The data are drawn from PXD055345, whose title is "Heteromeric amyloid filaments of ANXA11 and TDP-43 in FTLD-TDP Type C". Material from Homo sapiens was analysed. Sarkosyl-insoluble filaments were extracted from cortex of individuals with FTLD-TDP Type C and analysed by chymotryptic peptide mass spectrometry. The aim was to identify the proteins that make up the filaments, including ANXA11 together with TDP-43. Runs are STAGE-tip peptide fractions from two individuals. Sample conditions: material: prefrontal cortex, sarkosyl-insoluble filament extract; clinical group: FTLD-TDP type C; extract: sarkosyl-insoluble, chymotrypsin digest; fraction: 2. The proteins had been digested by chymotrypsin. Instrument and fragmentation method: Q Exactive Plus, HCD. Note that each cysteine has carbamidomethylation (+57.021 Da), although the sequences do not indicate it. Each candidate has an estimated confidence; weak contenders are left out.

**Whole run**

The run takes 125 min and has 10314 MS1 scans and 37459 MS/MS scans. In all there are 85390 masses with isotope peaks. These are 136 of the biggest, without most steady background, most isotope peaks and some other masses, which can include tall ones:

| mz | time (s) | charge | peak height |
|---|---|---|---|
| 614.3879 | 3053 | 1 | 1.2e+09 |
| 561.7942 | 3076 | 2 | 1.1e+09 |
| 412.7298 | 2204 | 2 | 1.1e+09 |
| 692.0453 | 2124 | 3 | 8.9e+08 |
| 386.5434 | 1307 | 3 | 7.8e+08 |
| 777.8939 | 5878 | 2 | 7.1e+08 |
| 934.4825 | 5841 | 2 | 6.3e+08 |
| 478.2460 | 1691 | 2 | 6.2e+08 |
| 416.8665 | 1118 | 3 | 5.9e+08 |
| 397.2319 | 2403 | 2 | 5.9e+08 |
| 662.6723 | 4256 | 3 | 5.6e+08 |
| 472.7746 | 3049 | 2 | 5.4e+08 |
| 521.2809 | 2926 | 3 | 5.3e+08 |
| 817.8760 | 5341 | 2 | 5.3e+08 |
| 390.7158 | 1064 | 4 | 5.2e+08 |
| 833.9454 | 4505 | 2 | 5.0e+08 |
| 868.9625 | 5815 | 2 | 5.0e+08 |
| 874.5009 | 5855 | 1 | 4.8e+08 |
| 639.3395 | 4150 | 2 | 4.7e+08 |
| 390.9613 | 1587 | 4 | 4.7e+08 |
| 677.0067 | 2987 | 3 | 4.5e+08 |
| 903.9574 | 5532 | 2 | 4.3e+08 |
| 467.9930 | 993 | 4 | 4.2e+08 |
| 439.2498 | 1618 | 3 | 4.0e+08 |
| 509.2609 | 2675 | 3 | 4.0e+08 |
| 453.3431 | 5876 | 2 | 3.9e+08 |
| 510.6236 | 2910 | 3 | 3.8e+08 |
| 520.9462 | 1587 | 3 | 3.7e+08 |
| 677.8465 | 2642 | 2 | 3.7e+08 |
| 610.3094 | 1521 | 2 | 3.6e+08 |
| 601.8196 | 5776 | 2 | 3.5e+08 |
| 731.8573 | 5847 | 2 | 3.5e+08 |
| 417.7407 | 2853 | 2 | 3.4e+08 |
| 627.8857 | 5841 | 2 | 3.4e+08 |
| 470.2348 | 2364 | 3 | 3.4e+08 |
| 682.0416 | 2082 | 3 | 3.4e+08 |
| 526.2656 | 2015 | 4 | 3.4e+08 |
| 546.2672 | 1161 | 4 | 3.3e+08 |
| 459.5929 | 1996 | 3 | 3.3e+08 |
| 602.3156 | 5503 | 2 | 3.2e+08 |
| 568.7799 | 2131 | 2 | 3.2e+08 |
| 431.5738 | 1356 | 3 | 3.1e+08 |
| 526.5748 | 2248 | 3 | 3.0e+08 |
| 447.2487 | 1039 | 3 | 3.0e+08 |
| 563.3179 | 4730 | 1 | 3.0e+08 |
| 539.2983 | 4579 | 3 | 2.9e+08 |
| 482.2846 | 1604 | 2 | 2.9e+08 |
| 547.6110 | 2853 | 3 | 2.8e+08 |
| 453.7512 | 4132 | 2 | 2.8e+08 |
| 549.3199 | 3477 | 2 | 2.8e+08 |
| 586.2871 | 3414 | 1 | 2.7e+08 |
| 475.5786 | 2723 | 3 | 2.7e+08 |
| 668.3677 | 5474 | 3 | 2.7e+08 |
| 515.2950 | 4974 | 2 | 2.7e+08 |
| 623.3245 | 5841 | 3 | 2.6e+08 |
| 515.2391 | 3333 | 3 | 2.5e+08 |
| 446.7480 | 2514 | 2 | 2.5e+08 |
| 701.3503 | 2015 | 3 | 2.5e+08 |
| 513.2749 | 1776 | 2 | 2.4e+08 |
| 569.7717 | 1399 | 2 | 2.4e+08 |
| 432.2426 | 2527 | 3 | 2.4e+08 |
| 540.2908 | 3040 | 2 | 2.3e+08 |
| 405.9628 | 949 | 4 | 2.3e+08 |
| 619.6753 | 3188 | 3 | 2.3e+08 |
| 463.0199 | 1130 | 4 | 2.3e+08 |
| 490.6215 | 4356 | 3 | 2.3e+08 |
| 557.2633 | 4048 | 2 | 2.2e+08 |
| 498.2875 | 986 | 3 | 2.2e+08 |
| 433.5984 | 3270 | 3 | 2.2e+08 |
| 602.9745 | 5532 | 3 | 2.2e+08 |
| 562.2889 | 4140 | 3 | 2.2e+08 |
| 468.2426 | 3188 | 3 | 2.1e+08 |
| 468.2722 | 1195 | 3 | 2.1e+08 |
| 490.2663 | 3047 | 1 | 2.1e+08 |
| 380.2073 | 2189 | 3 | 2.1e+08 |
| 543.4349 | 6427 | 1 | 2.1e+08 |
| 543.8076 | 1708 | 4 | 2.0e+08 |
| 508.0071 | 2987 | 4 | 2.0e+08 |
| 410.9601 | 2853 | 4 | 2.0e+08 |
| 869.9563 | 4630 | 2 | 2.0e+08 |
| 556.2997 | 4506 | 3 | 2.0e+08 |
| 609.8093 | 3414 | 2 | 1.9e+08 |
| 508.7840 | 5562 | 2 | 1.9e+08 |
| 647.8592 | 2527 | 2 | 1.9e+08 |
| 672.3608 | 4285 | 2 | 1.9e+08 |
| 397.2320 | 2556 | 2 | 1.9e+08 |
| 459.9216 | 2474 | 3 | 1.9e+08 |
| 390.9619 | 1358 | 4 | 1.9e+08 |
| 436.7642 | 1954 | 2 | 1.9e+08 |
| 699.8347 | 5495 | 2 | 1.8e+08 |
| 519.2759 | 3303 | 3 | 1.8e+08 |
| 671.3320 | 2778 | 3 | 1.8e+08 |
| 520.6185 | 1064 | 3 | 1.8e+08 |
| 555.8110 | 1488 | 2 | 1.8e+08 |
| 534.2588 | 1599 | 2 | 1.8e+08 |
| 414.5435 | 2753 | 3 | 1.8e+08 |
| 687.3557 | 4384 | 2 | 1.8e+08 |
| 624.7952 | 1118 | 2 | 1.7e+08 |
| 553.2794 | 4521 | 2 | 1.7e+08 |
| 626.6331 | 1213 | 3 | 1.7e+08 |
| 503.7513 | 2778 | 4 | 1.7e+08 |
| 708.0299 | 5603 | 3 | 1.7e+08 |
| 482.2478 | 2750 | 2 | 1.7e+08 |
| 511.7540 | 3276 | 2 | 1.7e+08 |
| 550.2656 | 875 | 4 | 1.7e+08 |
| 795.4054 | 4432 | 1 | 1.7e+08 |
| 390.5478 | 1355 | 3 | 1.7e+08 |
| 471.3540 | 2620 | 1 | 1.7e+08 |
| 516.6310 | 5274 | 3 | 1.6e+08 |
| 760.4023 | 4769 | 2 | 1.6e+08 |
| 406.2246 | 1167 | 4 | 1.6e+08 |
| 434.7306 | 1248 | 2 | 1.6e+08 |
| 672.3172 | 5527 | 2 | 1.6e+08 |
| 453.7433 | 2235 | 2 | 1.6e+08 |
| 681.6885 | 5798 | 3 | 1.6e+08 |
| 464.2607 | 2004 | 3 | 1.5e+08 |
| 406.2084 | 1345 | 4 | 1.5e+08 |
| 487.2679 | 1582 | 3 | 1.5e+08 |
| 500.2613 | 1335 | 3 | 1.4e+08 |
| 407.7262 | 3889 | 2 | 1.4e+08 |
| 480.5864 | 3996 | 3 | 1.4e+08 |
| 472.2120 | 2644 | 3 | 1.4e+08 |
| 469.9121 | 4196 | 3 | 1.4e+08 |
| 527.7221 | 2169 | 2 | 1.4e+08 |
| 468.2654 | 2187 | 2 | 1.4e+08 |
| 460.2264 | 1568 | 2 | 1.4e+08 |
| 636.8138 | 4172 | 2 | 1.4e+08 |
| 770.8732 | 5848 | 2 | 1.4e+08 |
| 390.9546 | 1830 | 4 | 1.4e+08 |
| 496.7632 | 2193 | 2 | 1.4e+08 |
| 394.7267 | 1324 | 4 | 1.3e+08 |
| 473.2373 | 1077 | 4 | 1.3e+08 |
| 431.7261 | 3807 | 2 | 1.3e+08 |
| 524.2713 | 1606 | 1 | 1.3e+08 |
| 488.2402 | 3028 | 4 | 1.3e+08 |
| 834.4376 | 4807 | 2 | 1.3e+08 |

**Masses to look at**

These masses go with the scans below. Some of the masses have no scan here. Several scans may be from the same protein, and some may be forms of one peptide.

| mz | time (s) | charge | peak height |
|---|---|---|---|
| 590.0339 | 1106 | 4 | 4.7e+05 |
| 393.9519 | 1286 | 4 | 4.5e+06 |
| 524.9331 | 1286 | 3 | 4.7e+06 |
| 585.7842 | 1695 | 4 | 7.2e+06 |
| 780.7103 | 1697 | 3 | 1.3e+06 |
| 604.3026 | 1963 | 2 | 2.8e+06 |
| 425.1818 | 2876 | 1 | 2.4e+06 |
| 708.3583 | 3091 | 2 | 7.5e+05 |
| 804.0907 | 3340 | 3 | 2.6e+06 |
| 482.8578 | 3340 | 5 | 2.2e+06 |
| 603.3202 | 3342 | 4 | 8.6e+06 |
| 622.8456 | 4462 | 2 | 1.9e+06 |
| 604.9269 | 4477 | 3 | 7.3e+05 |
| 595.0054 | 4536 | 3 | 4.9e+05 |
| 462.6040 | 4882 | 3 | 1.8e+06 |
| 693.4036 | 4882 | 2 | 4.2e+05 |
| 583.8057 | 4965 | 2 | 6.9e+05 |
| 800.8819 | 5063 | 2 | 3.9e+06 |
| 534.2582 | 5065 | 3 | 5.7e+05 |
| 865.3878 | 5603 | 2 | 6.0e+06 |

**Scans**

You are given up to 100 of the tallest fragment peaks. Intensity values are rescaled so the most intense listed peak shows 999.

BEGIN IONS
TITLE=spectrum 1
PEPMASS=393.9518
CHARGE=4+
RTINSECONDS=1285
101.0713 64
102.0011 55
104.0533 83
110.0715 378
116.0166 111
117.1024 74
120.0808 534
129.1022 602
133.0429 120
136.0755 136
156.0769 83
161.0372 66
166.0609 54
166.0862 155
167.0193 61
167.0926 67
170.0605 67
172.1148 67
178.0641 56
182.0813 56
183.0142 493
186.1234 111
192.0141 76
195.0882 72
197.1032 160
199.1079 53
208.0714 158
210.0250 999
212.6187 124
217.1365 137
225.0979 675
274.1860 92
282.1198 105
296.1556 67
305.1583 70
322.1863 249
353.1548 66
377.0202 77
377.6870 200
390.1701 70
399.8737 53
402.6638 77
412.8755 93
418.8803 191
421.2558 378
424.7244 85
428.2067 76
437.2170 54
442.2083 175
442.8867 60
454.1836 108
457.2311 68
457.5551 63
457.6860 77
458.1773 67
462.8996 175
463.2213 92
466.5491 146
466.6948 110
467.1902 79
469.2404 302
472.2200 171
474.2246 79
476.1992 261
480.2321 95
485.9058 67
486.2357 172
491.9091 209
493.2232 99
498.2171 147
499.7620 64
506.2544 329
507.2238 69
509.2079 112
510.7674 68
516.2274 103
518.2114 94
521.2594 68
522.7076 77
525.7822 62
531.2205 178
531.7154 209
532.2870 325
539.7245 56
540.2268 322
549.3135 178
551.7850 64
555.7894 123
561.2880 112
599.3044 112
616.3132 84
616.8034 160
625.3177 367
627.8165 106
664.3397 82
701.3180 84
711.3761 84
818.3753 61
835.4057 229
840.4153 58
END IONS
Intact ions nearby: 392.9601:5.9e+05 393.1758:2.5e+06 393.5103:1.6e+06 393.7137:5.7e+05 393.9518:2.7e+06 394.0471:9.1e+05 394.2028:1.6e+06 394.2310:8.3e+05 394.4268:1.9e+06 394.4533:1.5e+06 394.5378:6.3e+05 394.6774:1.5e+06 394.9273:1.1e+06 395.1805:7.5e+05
Annotated peaks:
imm F: 120.0808
imm H: 110.0715
y3: 421.2558
y12++: 625.3177
y4-NH3: 532.2870
y2: 322.1863
y7: 835.4057
y14+++: 491.9091
y4: 549.3135
y13+++: 462.8996
y12-NH3++: 616.8034
y1: 166.0862
y10++: 561.2880
internal SHG: 282.1198
y12-H2O++: 616.3132
y5: 664.3397
y2-NH3: 305.1583
y9++: 510.7674
internal SHGA: 353.1548
imm Q: 101.0713
y7-NH3: 818.3753
Possible identities:
- VSHGATGKGNDQVRF	99%
Protein: Argininosuccinate synthase (ASS1, P00966)

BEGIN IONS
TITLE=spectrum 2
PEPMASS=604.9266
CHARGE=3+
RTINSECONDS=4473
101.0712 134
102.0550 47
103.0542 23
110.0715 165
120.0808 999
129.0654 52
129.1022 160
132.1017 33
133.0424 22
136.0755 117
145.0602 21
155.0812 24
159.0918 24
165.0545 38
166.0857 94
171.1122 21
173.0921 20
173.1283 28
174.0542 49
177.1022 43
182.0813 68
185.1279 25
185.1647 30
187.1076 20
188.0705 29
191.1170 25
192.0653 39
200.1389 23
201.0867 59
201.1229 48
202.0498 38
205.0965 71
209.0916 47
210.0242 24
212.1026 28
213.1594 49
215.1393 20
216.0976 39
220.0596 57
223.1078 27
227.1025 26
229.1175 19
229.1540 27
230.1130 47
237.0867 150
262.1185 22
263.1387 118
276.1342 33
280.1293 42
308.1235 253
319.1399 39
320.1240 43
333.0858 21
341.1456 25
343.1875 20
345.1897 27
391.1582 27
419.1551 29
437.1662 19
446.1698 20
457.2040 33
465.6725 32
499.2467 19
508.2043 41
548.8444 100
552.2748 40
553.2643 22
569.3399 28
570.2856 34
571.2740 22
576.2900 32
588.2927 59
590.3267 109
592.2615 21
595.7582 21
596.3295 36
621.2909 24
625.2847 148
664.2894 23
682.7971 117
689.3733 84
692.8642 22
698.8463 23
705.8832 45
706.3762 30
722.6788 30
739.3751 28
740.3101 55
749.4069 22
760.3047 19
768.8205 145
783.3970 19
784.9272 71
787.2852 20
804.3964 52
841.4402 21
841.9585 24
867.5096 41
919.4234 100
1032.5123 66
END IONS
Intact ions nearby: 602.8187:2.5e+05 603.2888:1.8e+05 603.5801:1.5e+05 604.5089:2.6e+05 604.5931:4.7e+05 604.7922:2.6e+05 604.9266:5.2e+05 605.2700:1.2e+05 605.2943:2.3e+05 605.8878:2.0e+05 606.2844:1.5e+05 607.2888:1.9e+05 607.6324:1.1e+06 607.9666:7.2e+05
Annotated peaks:
imm F: 120.0808
imm H: 110.0715
y10++: 625.2847
y13++: 768.8205
a2: 101.0712
imm Y: 136.0755
y11++: 682.7971
y7: 919.4234
y5: 689.3733
internal FG: 205.0965
y1: 182.0813
y8: 1032.5123
y12++: 740.3101
b2: 129.0654
y6: 804.3964
internal LD-CO: 201.1229
internal FGD: 320.1240
internal FG-CO: 177.1022
y2: 319.1399
b3: 276.1342
y4: 576.2900
internal AFGD: 391.1582
y5++: 345.1897
imm C(cam): 133.0424
internal N(deam)GC: 333.0858
internal N(deam)GCL: 446.1698
internal LD: 229.1175
y13-NH3++: 760.3047
Possible identities:
- GAFGDN(deam)GCLDDIRTHY with an M+1 precursor	90%
Protein: Hexokinase-1 (HK1, P19367)

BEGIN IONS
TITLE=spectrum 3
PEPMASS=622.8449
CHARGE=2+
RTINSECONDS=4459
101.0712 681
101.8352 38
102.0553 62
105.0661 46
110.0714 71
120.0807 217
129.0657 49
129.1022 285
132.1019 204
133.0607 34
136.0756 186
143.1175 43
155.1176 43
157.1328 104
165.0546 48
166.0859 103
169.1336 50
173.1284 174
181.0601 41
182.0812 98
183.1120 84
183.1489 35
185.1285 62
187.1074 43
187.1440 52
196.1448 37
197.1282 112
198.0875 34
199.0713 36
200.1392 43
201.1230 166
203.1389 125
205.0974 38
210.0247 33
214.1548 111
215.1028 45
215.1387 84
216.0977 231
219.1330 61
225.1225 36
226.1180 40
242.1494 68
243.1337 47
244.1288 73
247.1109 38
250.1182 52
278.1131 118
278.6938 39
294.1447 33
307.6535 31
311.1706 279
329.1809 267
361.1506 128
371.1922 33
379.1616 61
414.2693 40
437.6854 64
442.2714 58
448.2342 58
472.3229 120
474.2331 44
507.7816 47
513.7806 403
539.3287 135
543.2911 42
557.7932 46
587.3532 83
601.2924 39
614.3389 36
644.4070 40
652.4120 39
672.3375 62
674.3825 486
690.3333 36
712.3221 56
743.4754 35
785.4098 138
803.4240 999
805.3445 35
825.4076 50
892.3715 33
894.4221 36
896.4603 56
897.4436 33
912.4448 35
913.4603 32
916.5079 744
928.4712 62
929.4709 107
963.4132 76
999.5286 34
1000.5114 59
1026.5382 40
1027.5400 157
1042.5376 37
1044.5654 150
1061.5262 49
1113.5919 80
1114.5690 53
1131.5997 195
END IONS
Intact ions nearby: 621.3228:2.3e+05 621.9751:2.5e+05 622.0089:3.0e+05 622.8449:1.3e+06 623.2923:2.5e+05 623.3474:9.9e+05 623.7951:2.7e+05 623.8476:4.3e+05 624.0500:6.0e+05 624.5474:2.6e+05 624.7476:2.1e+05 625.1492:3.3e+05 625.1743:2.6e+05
Annotated peaks:
y7: 803.4240
y8: 916.5079
imm Q: 101.0712
y6: 674.3825
y9-H2O++: 513.7806
b3-H2O: 311.1706
b3: 329.1809
internal SQ: 216.0977
y1: 132.1019
y10: 1131.5997
a2: 173.1284
b2: 201.1230
y9-NH3: 1027.5400
y9: 1044.5654
y7-H2O: 785.4098
y2: 203.1389
y4: 472.3229
internal QI-CO: 214.1548
b8: 929.4709
internal IE-CO: 215.1387
b2-H2O: 183.1120
y5: 587.3532
b10: 1113.5919
internal QI: 242.1494
y2-H2O: 185.1285
imm E: 102.0553
b4: 442.2714
y10-NH3: 1114.5690
internal IE: 243.1337
y10-NH3++: 557.7932
a4: 414.2693
internal IE-H2O: 225.1225
precursor-NH3++: 614.3389
b8-NH3: 912.4448
internal SQ-H2O: 198.0875
internal QIE: 371.1922
Possible identities:
- LSQIESDRLAL	99%
Protein: Hexokinase-1 (HK1, P19367) (or a close relative)

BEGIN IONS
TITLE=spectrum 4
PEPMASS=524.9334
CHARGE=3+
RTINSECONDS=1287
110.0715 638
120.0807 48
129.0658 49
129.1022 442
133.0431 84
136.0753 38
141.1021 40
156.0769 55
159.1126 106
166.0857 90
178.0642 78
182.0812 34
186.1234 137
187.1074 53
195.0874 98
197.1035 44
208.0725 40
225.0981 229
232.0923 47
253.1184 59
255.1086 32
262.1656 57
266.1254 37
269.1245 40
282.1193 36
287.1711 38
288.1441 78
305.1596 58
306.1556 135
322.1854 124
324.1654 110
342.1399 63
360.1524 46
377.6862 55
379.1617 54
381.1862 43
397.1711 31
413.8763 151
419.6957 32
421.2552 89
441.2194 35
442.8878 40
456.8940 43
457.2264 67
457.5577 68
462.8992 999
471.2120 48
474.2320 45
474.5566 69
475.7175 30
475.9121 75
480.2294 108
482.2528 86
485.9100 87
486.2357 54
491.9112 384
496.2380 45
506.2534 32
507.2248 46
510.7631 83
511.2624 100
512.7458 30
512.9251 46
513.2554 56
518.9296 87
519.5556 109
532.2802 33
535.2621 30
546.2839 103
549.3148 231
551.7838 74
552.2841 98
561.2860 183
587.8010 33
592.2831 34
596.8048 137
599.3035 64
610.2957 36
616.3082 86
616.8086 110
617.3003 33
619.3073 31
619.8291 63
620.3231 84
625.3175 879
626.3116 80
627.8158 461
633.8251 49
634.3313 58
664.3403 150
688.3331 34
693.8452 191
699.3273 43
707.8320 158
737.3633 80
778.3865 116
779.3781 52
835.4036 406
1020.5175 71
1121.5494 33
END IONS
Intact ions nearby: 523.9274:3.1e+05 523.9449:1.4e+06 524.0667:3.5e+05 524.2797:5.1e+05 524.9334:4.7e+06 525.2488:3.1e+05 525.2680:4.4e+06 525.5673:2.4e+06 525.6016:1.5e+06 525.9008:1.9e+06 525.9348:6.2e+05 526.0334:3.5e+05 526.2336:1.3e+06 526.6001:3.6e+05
The same neutral mass as scan 1, at another charge and at about the same time. The peaks in common include that scan's y4, y5, y7, y9++, y10++, y12++, y13+++ and y14+++.
Annotated peaks:
y13+++: 462.8992
y12++: 625.3175
imm H: 110.0715
y7: 835.4036
y14+++: 491.9112
y4: 549.3148
internal SH: 225.0981
y13++: 693.8452
y10++: 561.2860
y5: 664.3403
internal GK: 186.1234
y11++: 596.8048
b3-H2O: 306.1556
y2: 322.1854
y6: 778.3865
b3: 324.1654
y12-NH3++: 616.8086
a2: 159.1126
y9++ iso1: 511.2624
internal HG: 195.0874
y10-H2O++: 552.2841
y1: 166.0857
y3: 421.2552
precursor-H2O+++: 518.9296
y8++: 482.2528
y12-H2O++: 616.3082
y9++: 510.7631
y14++: 737.3633
b13++: 626.3116
y9: 1020.5175
y2-NH3: 305.1596
b2: 187.1074
internal GA: 129.0658
imm F: 120.0807
internal SH-CO: 197.1035
b4: 381.1862
internal TGK: 287.1711
internal HGA: 266.1254
b7: 610.2957
internal SHG: 282.1193
b7-H2O: 592.2831
y11-H2O++: 587.8010
y4-NH3: 532.2802
b13-H2O++: 617.3003
b6-H2O: 535.2621
b11++: 512.7458
Possible identities:
- VSHGATGKGNDQVRF	99%
Protein: Argininosuccinate synthase (ASS1, P00966)

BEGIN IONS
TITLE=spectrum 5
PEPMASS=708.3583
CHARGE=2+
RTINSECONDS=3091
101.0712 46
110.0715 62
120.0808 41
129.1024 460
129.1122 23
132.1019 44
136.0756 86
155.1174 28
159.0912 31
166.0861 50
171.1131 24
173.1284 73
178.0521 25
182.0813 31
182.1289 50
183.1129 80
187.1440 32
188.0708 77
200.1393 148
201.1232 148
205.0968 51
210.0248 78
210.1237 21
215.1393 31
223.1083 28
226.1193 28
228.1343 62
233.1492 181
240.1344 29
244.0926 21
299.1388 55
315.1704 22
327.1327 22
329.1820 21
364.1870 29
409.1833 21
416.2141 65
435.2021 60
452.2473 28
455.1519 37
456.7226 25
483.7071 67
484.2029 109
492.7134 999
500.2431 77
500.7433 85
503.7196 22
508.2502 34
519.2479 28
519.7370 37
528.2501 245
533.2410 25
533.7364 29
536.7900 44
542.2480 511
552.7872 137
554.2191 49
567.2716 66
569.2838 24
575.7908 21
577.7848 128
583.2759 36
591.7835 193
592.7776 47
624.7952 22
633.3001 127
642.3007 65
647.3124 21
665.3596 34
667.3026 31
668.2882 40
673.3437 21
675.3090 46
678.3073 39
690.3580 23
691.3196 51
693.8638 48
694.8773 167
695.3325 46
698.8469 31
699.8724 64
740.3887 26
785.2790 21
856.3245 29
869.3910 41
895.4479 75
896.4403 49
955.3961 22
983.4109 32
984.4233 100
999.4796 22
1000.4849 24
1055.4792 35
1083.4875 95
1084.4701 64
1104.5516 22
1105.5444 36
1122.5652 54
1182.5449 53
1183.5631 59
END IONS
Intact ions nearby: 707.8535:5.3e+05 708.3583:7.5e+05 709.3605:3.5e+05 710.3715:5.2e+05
Annotated peaks:
b9++: 492.7134
b10++: 542.2480
b11++: 591.7835
y2: 233.1492
internal VT: 201.1232
b2: 200.1393
b12-H2O++: 633.3001
b9-NH3++: 484.2029
b9: 984.4233
b10: 1083.4875
y9++ iso1: 500.7433
b2-NH3: 183.1129
y9++: 500.2431
internal VT-CO: 173.1284
b9-H2O++: 483.7071
b4: 416.2141
b12++: 642.3007
imm H: 110.0715
b8++: 435.2021
b11: 1182.5449
b2-H2O: 182.1289
b6: 675.3090
y1: 132.1019
b8: 869.3910
b11-NH3++: 583.2759
y6-H2O: 665.3596
y2-H2O: 215.1393
precursor-H2O++: 698.8469
b10-NH3++: 533.7364
y7: 740.3887
b10-H2O++: 533.2410
y9 iso1: 1000.4849
y9: 999.4796
internal VGHD: 409.1833
Possible identities:
- KATDCVGHDVVTL with an M+1 precursor	90%
Protein: Hexokinase-1 (HK1, P19367)

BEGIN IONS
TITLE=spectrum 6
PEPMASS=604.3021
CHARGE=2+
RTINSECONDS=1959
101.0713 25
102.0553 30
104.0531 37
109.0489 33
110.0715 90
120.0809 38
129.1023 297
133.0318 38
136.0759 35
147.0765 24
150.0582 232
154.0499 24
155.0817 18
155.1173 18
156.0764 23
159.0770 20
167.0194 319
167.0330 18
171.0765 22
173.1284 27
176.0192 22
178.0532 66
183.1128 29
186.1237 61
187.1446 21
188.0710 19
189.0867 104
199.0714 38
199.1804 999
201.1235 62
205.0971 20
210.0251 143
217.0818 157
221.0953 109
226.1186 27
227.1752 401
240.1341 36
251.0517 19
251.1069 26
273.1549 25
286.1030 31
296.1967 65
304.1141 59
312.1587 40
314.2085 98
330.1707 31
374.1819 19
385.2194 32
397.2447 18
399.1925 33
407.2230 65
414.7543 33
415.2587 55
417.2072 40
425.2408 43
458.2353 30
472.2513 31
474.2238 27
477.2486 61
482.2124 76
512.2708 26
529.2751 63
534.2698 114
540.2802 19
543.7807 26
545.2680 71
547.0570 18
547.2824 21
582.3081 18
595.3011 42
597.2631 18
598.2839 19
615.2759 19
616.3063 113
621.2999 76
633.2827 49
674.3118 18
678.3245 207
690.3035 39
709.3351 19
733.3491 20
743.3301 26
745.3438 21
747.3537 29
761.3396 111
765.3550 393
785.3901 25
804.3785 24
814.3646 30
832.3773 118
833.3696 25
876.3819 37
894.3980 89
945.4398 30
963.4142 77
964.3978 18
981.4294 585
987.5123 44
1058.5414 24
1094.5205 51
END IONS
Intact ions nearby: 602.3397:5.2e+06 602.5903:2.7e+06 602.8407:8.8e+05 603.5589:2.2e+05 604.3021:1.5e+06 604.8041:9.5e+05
Annotated peaks:
a2: 199.1804
y11: 981.4294
b2: 227.1752
y9: 765.3550
y1: 150.0582
y8: 678.3245
internal SE: 217.0818
y6: 534.2698
y2: 221.0953
internal SE-CO: 189.0867
b3: 314.2085
y10: 894.3980
y11-H2O: 963.4142
y7: 621.2999
y11-H2O++: 482.2124
b3-H2O: 296.1967
internal LS: 201.1235
y5: 477.2486
internal GK: 186.1237
internal SES: 304.1141
y12: 1094.5205
b11: 987.5123
b4-H2O: 425.2408
precursor-H2O++: 595.3011
internal SE-H2O: 199.0714
y10-H2O: 876.3819
imm M: 104.0531
internal SES-H2O: 286.1030
imm E: 102.0553
internal LS-H2O: 183.1128
internal LS-CO: 173.1284
b5-H2O: 512.2708
internal SGK: 273.1549
b12: 1058.5414
y11-NH3: 964.3978
Possible identities:
- LLSESGSGKGAAM	99%
Protein: Hexokinase-1 (HK1, P19367)

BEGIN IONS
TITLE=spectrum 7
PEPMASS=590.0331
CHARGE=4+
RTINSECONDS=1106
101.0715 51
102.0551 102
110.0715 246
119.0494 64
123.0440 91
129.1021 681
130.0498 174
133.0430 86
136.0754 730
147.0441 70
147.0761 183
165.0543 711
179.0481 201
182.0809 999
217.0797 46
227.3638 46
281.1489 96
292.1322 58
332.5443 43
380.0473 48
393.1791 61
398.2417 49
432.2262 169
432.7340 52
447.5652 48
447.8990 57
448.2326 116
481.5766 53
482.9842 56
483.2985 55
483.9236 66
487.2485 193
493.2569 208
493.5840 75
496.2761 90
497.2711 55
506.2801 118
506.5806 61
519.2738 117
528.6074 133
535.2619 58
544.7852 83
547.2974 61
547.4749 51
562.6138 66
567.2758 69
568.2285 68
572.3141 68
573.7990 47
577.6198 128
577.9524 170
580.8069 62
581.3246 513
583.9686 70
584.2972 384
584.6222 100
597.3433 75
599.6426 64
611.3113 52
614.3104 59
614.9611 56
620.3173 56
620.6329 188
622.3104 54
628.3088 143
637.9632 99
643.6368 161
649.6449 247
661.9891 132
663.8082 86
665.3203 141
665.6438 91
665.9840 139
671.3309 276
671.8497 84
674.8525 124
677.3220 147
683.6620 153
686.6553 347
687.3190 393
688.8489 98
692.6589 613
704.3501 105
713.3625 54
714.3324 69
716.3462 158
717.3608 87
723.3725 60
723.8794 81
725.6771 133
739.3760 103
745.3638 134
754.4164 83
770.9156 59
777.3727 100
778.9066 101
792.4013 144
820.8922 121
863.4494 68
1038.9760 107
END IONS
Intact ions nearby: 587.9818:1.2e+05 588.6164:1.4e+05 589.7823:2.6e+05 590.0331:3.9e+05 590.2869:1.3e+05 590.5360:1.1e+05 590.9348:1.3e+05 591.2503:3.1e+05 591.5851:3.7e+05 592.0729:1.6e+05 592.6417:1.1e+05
Annotated peaks:
y1: 182.0809
imm Y: 136.0754
b17+++: 692.6589
b16+++: 649.6449
imm H: 110.0715
b15+++: 620.6329
b14+++ iso1: 577.9524
b7++: 432.2262
b13++: 792.4013
b18+++: 725.6771
b13+++: 528.6074
b14+++: 577.6198
imm E: 102.0551
y2: 281.1489
b8++: 496.2761
b9-NH3++: 544.7852
b12++: 723.8794
b5: 597.3433
b7: 863.4494
b4: 483.2985
imm Q: 101.0715
Possible identities:
- RVQVNHEKNQNVHM(ox)ESEVY with an M+1 precursor	98%
Protein: Hexokinase-1 (HK1, P19367)

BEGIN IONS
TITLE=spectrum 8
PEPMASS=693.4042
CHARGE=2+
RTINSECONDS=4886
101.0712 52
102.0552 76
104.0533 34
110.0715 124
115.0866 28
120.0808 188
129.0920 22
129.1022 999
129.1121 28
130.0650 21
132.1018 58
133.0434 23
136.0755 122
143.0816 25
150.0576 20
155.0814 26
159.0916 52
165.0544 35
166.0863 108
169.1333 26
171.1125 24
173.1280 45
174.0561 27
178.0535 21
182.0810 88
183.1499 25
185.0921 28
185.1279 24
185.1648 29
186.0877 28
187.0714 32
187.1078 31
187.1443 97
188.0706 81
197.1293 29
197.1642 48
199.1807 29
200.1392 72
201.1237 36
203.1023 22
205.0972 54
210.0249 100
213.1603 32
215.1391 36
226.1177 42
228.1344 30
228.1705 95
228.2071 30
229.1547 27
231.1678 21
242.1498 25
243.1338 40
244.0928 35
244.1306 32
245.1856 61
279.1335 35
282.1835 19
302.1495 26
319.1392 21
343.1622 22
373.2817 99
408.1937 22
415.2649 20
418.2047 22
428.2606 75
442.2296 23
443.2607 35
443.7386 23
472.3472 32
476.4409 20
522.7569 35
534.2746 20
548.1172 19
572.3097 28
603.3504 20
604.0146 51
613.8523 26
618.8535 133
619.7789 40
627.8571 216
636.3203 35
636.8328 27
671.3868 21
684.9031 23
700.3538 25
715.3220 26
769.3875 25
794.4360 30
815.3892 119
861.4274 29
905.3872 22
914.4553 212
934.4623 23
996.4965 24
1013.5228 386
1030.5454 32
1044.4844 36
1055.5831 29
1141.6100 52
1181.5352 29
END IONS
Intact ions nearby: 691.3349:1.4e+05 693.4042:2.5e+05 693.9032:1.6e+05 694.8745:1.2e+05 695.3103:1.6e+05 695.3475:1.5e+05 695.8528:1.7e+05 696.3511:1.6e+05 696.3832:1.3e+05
Annotated peaks:
b11: 1013.5228
b13++: 627.8571
b10: 914.4553
b13-H2O++: 618.8535
b9: 815.3892
y3: 373.2817
imm E: 102.0552
b2: 200.1392
y2: 245.1856
y1: 132.1018
b12: 1141.6100
internal SGV-H2O: 226.1177
b5: 443.2607
internal GAD: 244.0928
y4: 472.3472
internal SGV: 244.1306
b6: 572.3097
b8: 700.3538
b11-NH3: 996.4965
b9++: 408.1937
internal GVEG: 343.1622
a5: 415.2649
Possible identities:
- KASGVEGADVVKLL	99%
Protein: Hexokinase-1 (HK1, P19367)

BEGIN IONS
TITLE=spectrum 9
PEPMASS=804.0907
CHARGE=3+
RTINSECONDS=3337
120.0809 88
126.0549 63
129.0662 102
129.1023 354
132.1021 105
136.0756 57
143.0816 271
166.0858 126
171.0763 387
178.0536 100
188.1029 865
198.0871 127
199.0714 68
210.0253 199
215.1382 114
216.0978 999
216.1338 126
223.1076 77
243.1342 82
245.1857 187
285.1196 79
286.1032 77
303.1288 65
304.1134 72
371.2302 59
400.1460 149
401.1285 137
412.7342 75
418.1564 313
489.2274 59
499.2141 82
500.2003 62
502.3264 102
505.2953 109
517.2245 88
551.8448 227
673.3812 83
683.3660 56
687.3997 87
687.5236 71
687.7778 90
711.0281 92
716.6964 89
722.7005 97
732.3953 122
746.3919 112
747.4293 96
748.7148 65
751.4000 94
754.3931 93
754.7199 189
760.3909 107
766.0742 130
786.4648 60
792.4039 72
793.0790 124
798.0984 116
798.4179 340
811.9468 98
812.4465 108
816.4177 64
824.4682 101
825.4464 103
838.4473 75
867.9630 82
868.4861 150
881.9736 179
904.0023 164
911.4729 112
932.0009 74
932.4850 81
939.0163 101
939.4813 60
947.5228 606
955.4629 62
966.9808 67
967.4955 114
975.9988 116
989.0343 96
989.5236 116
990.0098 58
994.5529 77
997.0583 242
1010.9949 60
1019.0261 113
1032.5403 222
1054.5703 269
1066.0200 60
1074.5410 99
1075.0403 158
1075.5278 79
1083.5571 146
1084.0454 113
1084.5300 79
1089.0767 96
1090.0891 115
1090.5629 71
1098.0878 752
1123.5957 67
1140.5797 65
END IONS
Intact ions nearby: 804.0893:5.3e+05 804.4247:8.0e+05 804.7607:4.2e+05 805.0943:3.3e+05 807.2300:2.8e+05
Annotated peaks:
b2: 216.0978
a2: 188.1029
y20++: 1098.0878
y17++: 947.5228
precursor-NH3+++: 798.4179
b4: 418.1564
y19++: 1054.5703
y18++: 997.0583
y2: 245.1857
y16++: 904.0023
b20-NH3++: 1075.0403
y15++: 868.4861
b4-H2O: 400.1460
b20++: 1083.5571
b4-NH3: 401.1285
y21+++: 766.0742
b2-H2O: 198.0871
y20+++: 732.3953
precursor-H2O+++: 798.0984
internal IE-CO: 215.1382
b19++: 1019.0261
y14++ iso1: 812.4465
y1: 132.1021
y4: 502.3264
y7: 824.4682
y17-NH3++: 939.0163
b20-H2O++: 1074.5410
y14++: 811.9468
y20-H2O++: 1089.0767
y13++: 747.4293
b5: 517.2245
y6: 687.3997
internal IE: 243.1342
b5-H2O: 499.2141
b3-H2O: 285.1196
b3-NH3: 286.1032
y9: 994.5529
y7++: 412.7342
internal TSD: 304.1134
b2-NH3: 199.0714
y10: 1123.5957
b3: 303.1288
b5-NH3: 500.2003
a5: 489.2274
internal IEK: 371.2302
Possible identities:
- NTSDVSAIEKNKEGLHNAKEIL	99%
Protein: Hexokinase-1 (HK1, P19367)

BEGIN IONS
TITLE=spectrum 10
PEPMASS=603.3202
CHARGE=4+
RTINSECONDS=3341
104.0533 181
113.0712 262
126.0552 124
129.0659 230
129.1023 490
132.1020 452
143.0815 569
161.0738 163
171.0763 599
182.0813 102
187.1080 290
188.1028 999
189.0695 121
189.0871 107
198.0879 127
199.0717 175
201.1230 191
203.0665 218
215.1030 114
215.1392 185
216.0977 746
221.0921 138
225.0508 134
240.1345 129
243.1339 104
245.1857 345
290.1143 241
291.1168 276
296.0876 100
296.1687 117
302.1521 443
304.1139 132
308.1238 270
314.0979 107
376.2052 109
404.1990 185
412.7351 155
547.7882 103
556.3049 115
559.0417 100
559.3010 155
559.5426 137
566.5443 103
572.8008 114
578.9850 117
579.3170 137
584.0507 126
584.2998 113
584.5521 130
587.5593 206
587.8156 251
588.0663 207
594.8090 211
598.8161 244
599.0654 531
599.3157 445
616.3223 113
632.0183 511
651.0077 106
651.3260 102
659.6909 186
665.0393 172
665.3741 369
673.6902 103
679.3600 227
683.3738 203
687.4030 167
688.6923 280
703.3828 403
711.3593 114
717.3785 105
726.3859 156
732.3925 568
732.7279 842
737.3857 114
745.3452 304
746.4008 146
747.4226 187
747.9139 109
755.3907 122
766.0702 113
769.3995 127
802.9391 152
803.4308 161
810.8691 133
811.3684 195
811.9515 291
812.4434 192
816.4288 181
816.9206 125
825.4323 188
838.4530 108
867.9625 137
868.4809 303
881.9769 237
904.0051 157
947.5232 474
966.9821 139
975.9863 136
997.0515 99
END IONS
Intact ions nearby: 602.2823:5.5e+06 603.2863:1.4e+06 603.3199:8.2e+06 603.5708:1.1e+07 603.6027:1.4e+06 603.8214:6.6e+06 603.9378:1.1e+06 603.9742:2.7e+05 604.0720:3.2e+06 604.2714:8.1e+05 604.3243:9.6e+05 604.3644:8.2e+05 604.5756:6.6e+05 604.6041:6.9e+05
The same neutral mass as scan 9, in a different charge state and at about the same time. The peaks in common include that scan's y13++, y14++, y15++, y16++, y17++, y18++, y20+++ and y21+++.
Annotated peaks:
a2: 188.1028
y20+++ iso1: 732.7279
b2: 216.0977
y20+++: 732.3925
precursor-NH3++++: 599.0654
y17+++: 632.0183
y17++: 947.5232
y1: 132.1020
precursor-NH3++++ iso1: 599.3157
y19+++: 703.3828
y18+++ iso1: 665.3741
y2: 245.1857
y15++: 868.4809
y14++: 811.9515
precursor-H2O++++: 598.8161
y12++: 683.3738
y13++: 747.4226
b2-NH3: 199.0717
y18+++: 665.0393
y6: 687.4030
y14-NH3++: 803.4308
y16++: 904.0051
y7++: 412.7351
y14-H2O++: 802.9391
internal TSD: 304.1139
b2-H2O: 198.0879
y21+++: 766.0702
y18++: 997.0515
Possible identities:
- NTSDVSAIEKNKEGLHNAKEIL	99%
Protein: Hexokinase-1 (HK1, P19367)

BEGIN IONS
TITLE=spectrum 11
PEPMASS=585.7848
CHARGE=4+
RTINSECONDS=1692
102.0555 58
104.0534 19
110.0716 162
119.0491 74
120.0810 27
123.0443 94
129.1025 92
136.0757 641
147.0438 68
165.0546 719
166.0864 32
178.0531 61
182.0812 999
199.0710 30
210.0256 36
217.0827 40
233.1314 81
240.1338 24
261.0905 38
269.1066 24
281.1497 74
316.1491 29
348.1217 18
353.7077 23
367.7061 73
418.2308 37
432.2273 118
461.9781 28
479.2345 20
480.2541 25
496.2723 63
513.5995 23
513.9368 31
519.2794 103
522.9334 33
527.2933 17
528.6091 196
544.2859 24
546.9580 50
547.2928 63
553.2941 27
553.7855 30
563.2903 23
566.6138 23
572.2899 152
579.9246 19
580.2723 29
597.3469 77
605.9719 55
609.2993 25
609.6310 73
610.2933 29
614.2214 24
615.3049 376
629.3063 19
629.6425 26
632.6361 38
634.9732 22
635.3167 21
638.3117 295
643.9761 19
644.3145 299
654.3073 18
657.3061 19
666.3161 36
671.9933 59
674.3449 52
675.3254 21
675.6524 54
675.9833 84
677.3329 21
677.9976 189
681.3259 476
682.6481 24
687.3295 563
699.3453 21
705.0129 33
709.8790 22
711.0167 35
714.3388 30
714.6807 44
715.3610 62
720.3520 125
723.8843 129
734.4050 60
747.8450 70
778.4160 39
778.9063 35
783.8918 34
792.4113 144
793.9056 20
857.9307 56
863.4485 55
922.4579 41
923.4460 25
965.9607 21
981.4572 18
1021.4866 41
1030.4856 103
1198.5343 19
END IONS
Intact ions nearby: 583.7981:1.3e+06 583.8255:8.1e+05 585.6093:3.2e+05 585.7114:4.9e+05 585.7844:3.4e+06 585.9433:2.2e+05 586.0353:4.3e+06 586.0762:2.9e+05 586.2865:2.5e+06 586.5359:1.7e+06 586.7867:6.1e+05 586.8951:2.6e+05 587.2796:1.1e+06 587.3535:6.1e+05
Annotated peaks:
y1: 182.0812
imm Y: 136.0757
b17+++: 687.3295
b15+++: 615.3049
b16+++: 644.3145
b13+++: 528.6091
imm H: 110.0716
b14+++: 572.2899
b13++: 792.4113
b12++: 723.8843
b18+++: 720.3520
b7++: 432.2273
b17++: 1030.4856
b5: 597.3469
y2: 281.1497
b6++: 367.7061
b8++: 496.2723
b12-NH3++: 715.3610
b6: 734.4050
imm E: 102.0555
b14++: 857.9307
b7: 863.4485
b11++: 674.3449
b17-H2O++: 1021.4866
b15++: 922.4579
internal ES: 217.0827
internal ME: 261.0905
b13-NH3++: 783.8918
internal ES-H2O: 199.0710
internal SEV: 316.1491
b2-NH3++: 120.0810
b9++: 553.2941
internal HM: 269.1066
b9-H2O++: 544.2859
b16++: 965.9607
internal QVNH: 479.2345
imm M: 104.0534
internal MES: 348.1217
Possible identities:
- RVQVNHEKNQNVHMESEVY	99%
Protein: Hexokinase-1 (HK1, P19367)

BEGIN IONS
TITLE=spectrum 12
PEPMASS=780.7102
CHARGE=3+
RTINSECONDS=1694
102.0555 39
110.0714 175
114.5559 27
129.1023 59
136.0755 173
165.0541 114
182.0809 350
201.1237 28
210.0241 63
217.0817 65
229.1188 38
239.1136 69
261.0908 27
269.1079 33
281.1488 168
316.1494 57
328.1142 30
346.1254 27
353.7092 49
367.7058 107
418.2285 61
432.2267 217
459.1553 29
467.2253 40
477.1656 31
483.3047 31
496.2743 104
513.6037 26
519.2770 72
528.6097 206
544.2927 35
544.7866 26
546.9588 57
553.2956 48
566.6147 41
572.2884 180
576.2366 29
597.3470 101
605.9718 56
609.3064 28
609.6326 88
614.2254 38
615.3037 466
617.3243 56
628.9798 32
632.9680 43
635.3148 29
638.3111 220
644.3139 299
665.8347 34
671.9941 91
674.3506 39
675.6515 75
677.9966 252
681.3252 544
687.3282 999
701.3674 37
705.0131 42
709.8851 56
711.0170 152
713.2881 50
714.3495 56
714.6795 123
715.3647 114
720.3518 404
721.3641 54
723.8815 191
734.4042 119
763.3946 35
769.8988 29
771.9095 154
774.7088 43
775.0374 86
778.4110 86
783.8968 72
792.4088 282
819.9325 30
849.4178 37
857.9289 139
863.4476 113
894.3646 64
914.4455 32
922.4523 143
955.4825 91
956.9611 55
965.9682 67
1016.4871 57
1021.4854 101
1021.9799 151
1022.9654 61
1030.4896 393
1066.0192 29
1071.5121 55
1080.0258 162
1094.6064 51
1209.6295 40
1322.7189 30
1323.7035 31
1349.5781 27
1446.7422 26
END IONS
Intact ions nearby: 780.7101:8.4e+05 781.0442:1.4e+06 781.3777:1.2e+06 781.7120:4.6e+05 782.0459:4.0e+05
The same neutral mass as scan 11, in a different charge state and at about the same time. Recurring here: scan 11's b12++, b13++, b14++, b15++, b16++, b17++, y1 and y2.
Annotated peaks:
b17++: 1030.4896
y1: 182.0809
b13++: 792.4088
b7++: 432.2267
b12++: 723.8815
imm H: 110.0714
imm Y: 136.0755
y2: 281.1488
b18++: 1080.0258
b17-NH3++: 1021.9799
b15++: 922.4523
b14++: 857.9289
b6: 734.4042
b12-NH3++: 715.3647
b7: 863.4476
b6++: 367.7058
b8++: 496.2743
b17-H2O++: 1021.4854
b5: 597.3470
precursor-NH3+++: 775.0374
b13-NH3++: 783.8968
b16++: 965.9682
y7: 894.3646
internal SEV: 316.1494
b10++: 617.3243
b18-NH3++: 1071.5121
b16-H2O++: 956.9611
b9++: 553.2956
precursor-H2O+++: 774.7088
b11++: 674.3506
imm E: 102.0555
b14-NH3++: 849.4178
b9-H2O++: 544.2927
b11-NH3++: 665.8347
b4: 483.3047
internal MESE: 477.1656
internal ESE-H2O: 328.1142
internal ESE: 346.1254
y11: 1349.5781
b9-NH3++: 544.7866
b12: 1446.7422
Possible identities:
- RVQVNHEKNQNVHMESEVY	99%
Protein: Hexokinase-1 (HK1, P19367)

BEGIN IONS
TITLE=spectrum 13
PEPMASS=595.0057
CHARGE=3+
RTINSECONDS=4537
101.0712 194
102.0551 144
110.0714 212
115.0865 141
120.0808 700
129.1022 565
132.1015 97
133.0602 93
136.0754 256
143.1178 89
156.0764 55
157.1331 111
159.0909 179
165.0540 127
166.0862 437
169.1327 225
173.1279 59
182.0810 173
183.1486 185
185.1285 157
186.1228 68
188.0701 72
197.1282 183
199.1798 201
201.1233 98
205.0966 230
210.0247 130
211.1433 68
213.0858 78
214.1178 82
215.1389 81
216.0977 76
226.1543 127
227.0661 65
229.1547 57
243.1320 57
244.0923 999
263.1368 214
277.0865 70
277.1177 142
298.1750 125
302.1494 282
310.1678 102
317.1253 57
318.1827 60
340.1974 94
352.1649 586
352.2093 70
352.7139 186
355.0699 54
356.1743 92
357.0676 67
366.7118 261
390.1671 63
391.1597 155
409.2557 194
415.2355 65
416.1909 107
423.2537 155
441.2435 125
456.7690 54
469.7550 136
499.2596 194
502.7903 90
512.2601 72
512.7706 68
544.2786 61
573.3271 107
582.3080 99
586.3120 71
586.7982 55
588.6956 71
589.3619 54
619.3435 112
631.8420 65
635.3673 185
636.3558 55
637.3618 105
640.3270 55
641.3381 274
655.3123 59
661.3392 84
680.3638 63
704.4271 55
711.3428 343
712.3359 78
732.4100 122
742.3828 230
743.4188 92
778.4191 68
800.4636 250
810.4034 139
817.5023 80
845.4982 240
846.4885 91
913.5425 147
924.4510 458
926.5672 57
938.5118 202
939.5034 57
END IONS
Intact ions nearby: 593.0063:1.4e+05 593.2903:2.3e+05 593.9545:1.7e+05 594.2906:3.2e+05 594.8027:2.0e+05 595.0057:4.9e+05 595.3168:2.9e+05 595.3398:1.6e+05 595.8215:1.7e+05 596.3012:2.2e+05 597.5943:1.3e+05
Annotated peaks:
y2: 302.1494
y5: 641.3381
b7++: 366.7118
b8: 845.4982
y1: 205.0966
y6: 742.3828
imm H: 110.0714
y8: 938.5118
imm Q: 101.0712
b6: 635.3673
imm W: 159.0909
b8++: 423.2537
y8++: 469.7550
b7: 732.4100
y3: 416.1909
a8: 817.5023
y4: 544.2786
b6++: 318.1827
Possible identities:
- AKQHGIPIPVTPKNPW	99%
Protein: Argininosuccinate synthase (ASS1, P00966)

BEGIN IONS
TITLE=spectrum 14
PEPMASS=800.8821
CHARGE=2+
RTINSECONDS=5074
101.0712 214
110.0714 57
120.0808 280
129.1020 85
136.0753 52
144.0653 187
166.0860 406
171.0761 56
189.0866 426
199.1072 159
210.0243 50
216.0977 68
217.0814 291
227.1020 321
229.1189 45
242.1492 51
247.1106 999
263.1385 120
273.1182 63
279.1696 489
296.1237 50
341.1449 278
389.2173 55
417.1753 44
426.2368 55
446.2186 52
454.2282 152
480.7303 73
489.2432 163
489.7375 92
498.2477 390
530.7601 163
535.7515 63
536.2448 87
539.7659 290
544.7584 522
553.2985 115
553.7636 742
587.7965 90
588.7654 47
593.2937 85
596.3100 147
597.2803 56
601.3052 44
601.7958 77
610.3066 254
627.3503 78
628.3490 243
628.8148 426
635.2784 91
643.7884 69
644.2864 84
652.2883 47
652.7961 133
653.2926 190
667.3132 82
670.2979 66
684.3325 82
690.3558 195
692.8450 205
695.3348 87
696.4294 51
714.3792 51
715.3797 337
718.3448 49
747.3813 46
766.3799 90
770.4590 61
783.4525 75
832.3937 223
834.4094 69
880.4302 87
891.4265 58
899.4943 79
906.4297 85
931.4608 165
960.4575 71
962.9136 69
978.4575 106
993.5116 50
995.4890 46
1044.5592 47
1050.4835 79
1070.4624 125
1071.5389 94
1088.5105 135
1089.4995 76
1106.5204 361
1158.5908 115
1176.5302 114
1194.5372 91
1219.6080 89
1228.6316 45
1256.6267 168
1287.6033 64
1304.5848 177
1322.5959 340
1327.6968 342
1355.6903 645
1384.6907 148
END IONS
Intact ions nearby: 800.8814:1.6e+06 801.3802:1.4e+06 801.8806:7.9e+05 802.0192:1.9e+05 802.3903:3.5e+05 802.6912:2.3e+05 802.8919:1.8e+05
Annotated peaks:
y2: 279.1696
a2: 189.0866
y1: 166.0860
b13: 1322.5959
b2: 217.0814
imm F: 120.0808
internal PEN: 341.1449
y8: 832.3937
imm Q: 101.0712
y13++: 692.8450
internal PENIVH: 690.3558
b13-NH3++: 653.2926
b13-H2O: 1304.5848
y9: 931.4608
internal PENI: 454.2282
y13: 1384.6907
b13-H2O++: 652.7961
internal PENIV: 553.2985
y11: 1158.5908
b12-H2O: 1176.5302
b12: 1194.5372
y7: 695.3348
b8: 906.4297
y13-NH3++: 684.3325
b10: 1050.4835
b11-H2O: 1089.4995
b6: 670.2979
internal GSQ: 273.1182
imm H: 110.0714
y3-H2O: 389.2173
b3-H2O: 296.1237
b14++: 718.3448
b12-H2O++: 588.7654
b6-H2O: 652.2883
Possible identities:
- DTPENIVHGSGSQLF	99%
Protein: Hexokinase-1 (HK1, P19367)

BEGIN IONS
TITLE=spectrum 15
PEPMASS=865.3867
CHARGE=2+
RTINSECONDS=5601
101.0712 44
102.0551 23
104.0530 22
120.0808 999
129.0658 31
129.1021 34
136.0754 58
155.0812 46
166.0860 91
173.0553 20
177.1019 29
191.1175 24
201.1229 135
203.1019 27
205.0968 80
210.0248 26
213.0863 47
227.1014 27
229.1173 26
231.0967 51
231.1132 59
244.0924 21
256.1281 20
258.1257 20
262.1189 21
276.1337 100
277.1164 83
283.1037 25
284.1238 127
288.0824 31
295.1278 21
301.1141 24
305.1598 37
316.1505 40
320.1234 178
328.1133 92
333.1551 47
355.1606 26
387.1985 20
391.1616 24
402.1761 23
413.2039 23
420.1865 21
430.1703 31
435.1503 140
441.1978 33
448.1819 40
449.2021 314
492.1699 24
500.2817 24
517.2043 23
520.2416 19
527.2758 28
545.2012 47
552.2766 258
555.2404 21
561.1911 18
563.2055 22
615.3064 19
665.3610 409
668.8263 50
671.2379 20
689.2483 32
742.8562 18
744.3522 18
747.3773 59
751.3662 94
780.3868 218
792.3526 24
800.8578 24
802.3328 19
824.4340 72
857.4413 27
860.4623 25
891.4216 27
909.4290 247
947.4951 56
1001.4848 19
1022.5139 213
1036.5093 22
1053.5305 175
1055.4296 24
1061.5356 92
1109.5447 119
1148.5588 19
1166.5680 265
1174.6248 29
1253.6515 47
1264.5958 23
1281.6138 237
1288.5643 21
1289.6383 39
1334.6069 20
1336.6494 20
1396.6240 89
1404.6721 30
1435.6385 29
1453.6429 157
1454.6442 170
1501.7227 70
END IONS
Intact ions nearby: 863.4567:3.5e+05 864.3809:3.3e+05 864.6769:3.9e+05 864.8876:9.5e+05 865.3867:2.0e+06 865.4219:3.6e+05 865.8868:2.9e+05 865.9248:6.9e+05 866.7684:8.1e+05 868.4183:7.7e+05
Annotated peaks:
imm F: 120.0808
y5: 665.3610
y10: 1166.5680
y4: 552.2766
y7: 909.4290
y6: 780.3868
y8: 1022.5139
internal FGD: 320.1234
y13 iso1: 1454.6442
y13: 1453.6429
internal FGDD: 435.1503
internal SL: 201.1229
y9: 1109.5447
b3: 276.1337
y1: 166.0860
y12: 1396.6240
y2-H2O: 277.1164
internal FG: 205.0968
internal TE: 231.0967
internal TE-H2O: 213.0863
b4: 333.1551
b6-H2O: 545.2012
a2: 101.0712
b5: 448.1819
a4: 305.1598
b8-H2O: 689.2483
internal GDD: 288.0824
b5-H2O: 430.1703
b2: 129.0658
y13-H2O: 1435.6385
internal FG-CO: 177.1019
y7-H2O: 891.4216
internal TE-CO: 203.1019
internal DI: 229.1173
internal IRTE: 500.2817
y14++: 800.8578
y14-NH3++: 792.3526
internal AFGD: 391.1616
imm E: 102.0551
b6: 563.2055
a5: 420.1865
y2: 295.1278
internal GD: 173.0553
b3-H2O: 258.1257
internal RTE: 387.1985
y10-H2O: 1148.5588
b9-H2O: 802.3328
Possible identities:
- GAFGDDGSLEDIRTEF with an M+1 precursor	99%
Protein: Hexokinase-1 (HK1, P19367)

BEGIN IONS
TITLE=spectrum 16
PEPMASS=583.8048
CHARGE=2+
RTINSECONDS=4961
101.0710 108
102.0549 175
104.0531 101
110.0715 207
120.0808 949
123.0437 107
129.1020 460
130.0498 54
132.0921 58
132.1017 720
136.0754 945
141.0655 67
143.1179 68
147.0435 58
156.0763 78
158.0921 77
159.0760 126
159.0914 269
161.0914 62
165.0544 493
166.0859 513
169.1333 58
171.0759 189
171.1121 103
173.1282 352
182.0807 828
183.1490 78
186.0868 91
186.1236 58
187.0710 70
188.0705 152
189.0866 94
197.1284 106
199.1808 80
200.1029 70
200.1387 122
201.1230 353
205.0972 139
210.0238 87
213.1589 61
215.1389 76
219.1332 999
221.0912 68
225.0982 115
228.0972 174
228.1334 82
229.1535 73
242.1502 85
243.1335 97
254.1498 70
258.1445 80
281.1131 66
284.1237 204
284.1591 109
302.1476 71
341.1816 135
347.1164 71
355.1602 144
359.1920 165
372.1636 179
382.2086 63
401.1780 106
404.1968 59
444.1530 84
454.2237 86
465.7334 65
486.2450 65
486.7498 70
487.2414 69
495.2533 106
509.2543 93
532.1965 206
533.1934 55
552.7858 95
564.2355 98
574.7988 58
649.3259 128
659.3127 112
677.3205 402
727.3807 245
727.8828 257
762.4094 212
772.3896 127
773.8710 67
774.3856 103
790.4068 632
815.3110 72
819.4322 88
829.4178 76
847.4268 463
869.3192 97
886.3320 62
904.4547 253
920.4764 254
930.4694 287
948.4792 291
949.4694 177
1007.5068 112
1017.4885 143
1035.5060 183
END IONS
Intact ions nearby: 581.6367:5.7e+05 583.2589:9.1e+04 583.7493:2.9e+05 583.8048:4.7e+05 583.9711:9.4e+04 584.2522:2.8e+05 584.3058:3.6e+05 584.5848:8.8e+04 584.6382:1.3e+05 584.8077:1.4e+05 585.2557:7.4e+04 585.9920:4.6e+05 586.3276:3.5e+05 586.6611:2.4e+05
Annotated peaks:
y2: 219.1332
imm Y: 136.0754
y1: 132.1017
b6: 790.4068
b7: 847.4268
b5: 677.3205
y2-H2O: 201.1230
b8: 948.4792
b8-H2O: 930.4694
a8: 920.4764
a6: 762.4094
b9: 1035.5060
a1: 102.0549
y4-H2O: 359.1920
b9-H2O: 1017.4885
a5: 649.3259
b6-H2O: 772.3896
a9: 1007.5068
b5-H2O: 659.3127
b3: 401.1780
b4: 564.2355
b9-H2O++: 509.2543
a7: 819.4322
b7-H2O: 829.4178
b8-H2O++: 465.7334
precursor-H2O++: 574.7988
Possible identities:
- EDRYLLGTSL	99%
Protein: Argininosuccinate synthase (ASS1, P00966)

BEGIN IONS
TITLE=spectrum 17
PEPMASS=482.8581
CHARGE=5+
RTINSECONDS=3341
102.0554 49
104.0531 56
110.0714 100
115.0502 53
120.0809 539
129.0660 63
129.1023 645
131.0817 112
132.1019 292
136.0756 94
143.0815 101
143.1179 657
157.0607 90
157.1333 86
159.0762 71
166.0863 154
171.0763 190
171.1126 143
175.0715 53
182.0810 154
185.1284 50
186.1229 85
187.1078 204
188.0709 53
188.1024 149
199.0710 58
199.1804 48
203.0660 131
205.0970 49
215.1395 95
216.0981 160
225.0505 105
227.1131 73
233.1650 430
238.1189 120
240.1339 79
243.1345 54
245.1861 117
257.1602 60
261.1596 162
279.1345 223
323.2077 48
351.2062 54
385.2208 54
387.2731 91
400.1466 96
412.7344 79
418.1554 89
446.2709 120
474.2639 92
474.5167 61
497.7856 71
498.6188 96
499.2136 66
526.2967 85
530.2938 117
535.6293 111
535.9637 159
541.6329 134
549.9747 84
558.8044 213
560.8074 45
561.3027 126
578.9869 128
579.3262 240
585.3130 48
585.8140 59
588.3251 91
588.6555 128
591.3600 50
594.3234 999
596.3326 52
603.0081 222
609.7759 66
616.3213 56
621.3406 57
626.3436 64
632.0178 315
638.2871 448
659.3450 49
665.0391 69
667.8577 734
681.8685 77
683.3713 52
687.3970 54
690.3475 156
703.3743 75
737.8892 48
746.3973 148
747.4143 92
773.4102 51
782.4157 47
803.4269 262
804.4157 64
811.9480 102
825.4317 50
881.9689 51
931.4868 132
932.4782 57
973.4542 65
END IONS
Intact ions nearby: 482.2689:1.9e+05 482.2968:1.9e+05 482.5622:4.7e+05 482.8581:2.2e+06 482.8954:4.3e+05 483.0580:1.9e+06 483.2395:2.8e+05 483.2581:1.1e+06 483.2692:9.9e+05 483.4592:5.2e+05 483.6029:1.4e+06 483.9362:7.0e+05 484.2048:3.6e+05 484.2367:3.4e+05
Same neutral mass as scan 10, at another charge and at about the same time. Shared peaks include scan 10's y6, y7++, y12++, y13++, y14++, y17+++, y18+++ and y19+++.
Annotated peaks:
y17+++: 632.0178
y1: 132.1019
y14-NH3++: 803.4269
y15+++: 579.3262
y16+++: 603.0081
b2: 216.0981
a2: 188.1024
y14+++: 541.6329
y2: 245.1861
y14++: 811.9480
imm H: 110.0714
y13+++: 498.6188
b4-H2O: 400.1466
y13++: 747.4143
b4: 418.1554
y7++: 412.7344
y19+++: 703.3743
y9++: 497.7856
y18+++: 665.0391
b5-H2O: 499.2136
b2-NH3: 199.0710
y6: 687.3970
y12++: 683.3713
imm E: 102.0554
Possible identities:
- NTSDVSAIEKNKEGLHNAKEIL	99%
Protein: Hexokinase-1 (HK1, P19367)

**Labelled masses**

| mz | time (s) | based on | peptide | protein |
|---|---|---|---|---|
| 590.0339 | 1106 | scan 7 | RVQVNHEKNQNVHM(ox)ESEVY with an M+1 precursor | HK1 |
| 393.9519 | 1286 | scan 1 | VSHGATGKGNDQVRF | ASS1 |
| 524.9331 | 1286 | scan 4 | VSHGATGKGNDQVRF | ASS1 |
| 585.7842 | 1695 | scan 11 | RVQVNHEKNQNVHMESEVY | HK1 |
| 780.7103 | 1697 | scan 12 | RVQVNHEKNQNVHMESEVY | HK1 |
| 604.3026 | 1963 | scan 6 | LLSESGSGKGAAM | HK1 |
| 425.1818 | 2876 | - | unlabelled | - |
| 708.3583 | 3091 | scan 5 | KATDCVGHDVVTL with an M+1 precursor | HK1 |
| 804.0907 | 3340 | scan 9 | NTSDVSAIEKNKEGLHNAKEIL | HK1 |
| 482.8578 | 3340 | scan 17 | NTSDVSAIEKNKEGLHNAKEIL | HK1 |
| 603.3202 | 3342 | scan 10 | NTSDVSAIEKNKEGLHNAKEIL | HK1 |
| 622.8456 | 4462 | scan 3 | LSQIESDRLAL | HK1 (or a close relative) |
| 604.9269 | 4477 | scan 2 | GAFGDN(deam)GCLDDIRTHY with an M+1 precursor | HK1 |
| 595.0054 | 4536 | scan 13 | AKQHGIPIPVTPKNPW | ASS1 |
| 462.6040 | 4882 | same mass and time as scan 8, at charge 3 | KASGVEGADVVKLL | HK1 |
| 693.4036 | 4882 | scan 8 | KASGVEGADVVKLL | HK1 |
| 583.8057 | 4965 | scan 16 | EDRYLLGTSL | ASS1 |
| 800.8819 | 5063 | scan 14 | DTPENIVHGSGSQLF | HK1 |
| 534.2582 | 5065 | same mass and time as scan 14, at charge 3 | DTPENIVHGSGSQLF | HK1 |
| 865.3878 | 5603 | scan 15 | GAFGDDGSLEDIRTEF with an M+1 precursor | HK1 |

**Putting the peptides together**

- Scans 1, 4, 13 and 16: 3 peptides of Argininosuccinate synthase (ASS1, P00966). These scans cover residues 84-93, 114-128 and 164-179 of its 412 residues.
- Scans 2, 3, 5, 6, 7, 8, 9, 10, 11, 12, 14, 15 and 17: 9 peptides of Hexokinase-1 (HK1, P19367). These scans cover residues 94-127, 176-189, 262-277, 335-356, 443-455, 624-636, 710-725 and 787-797 of its 917 residues. 1 of the peptides could also come from a close relative.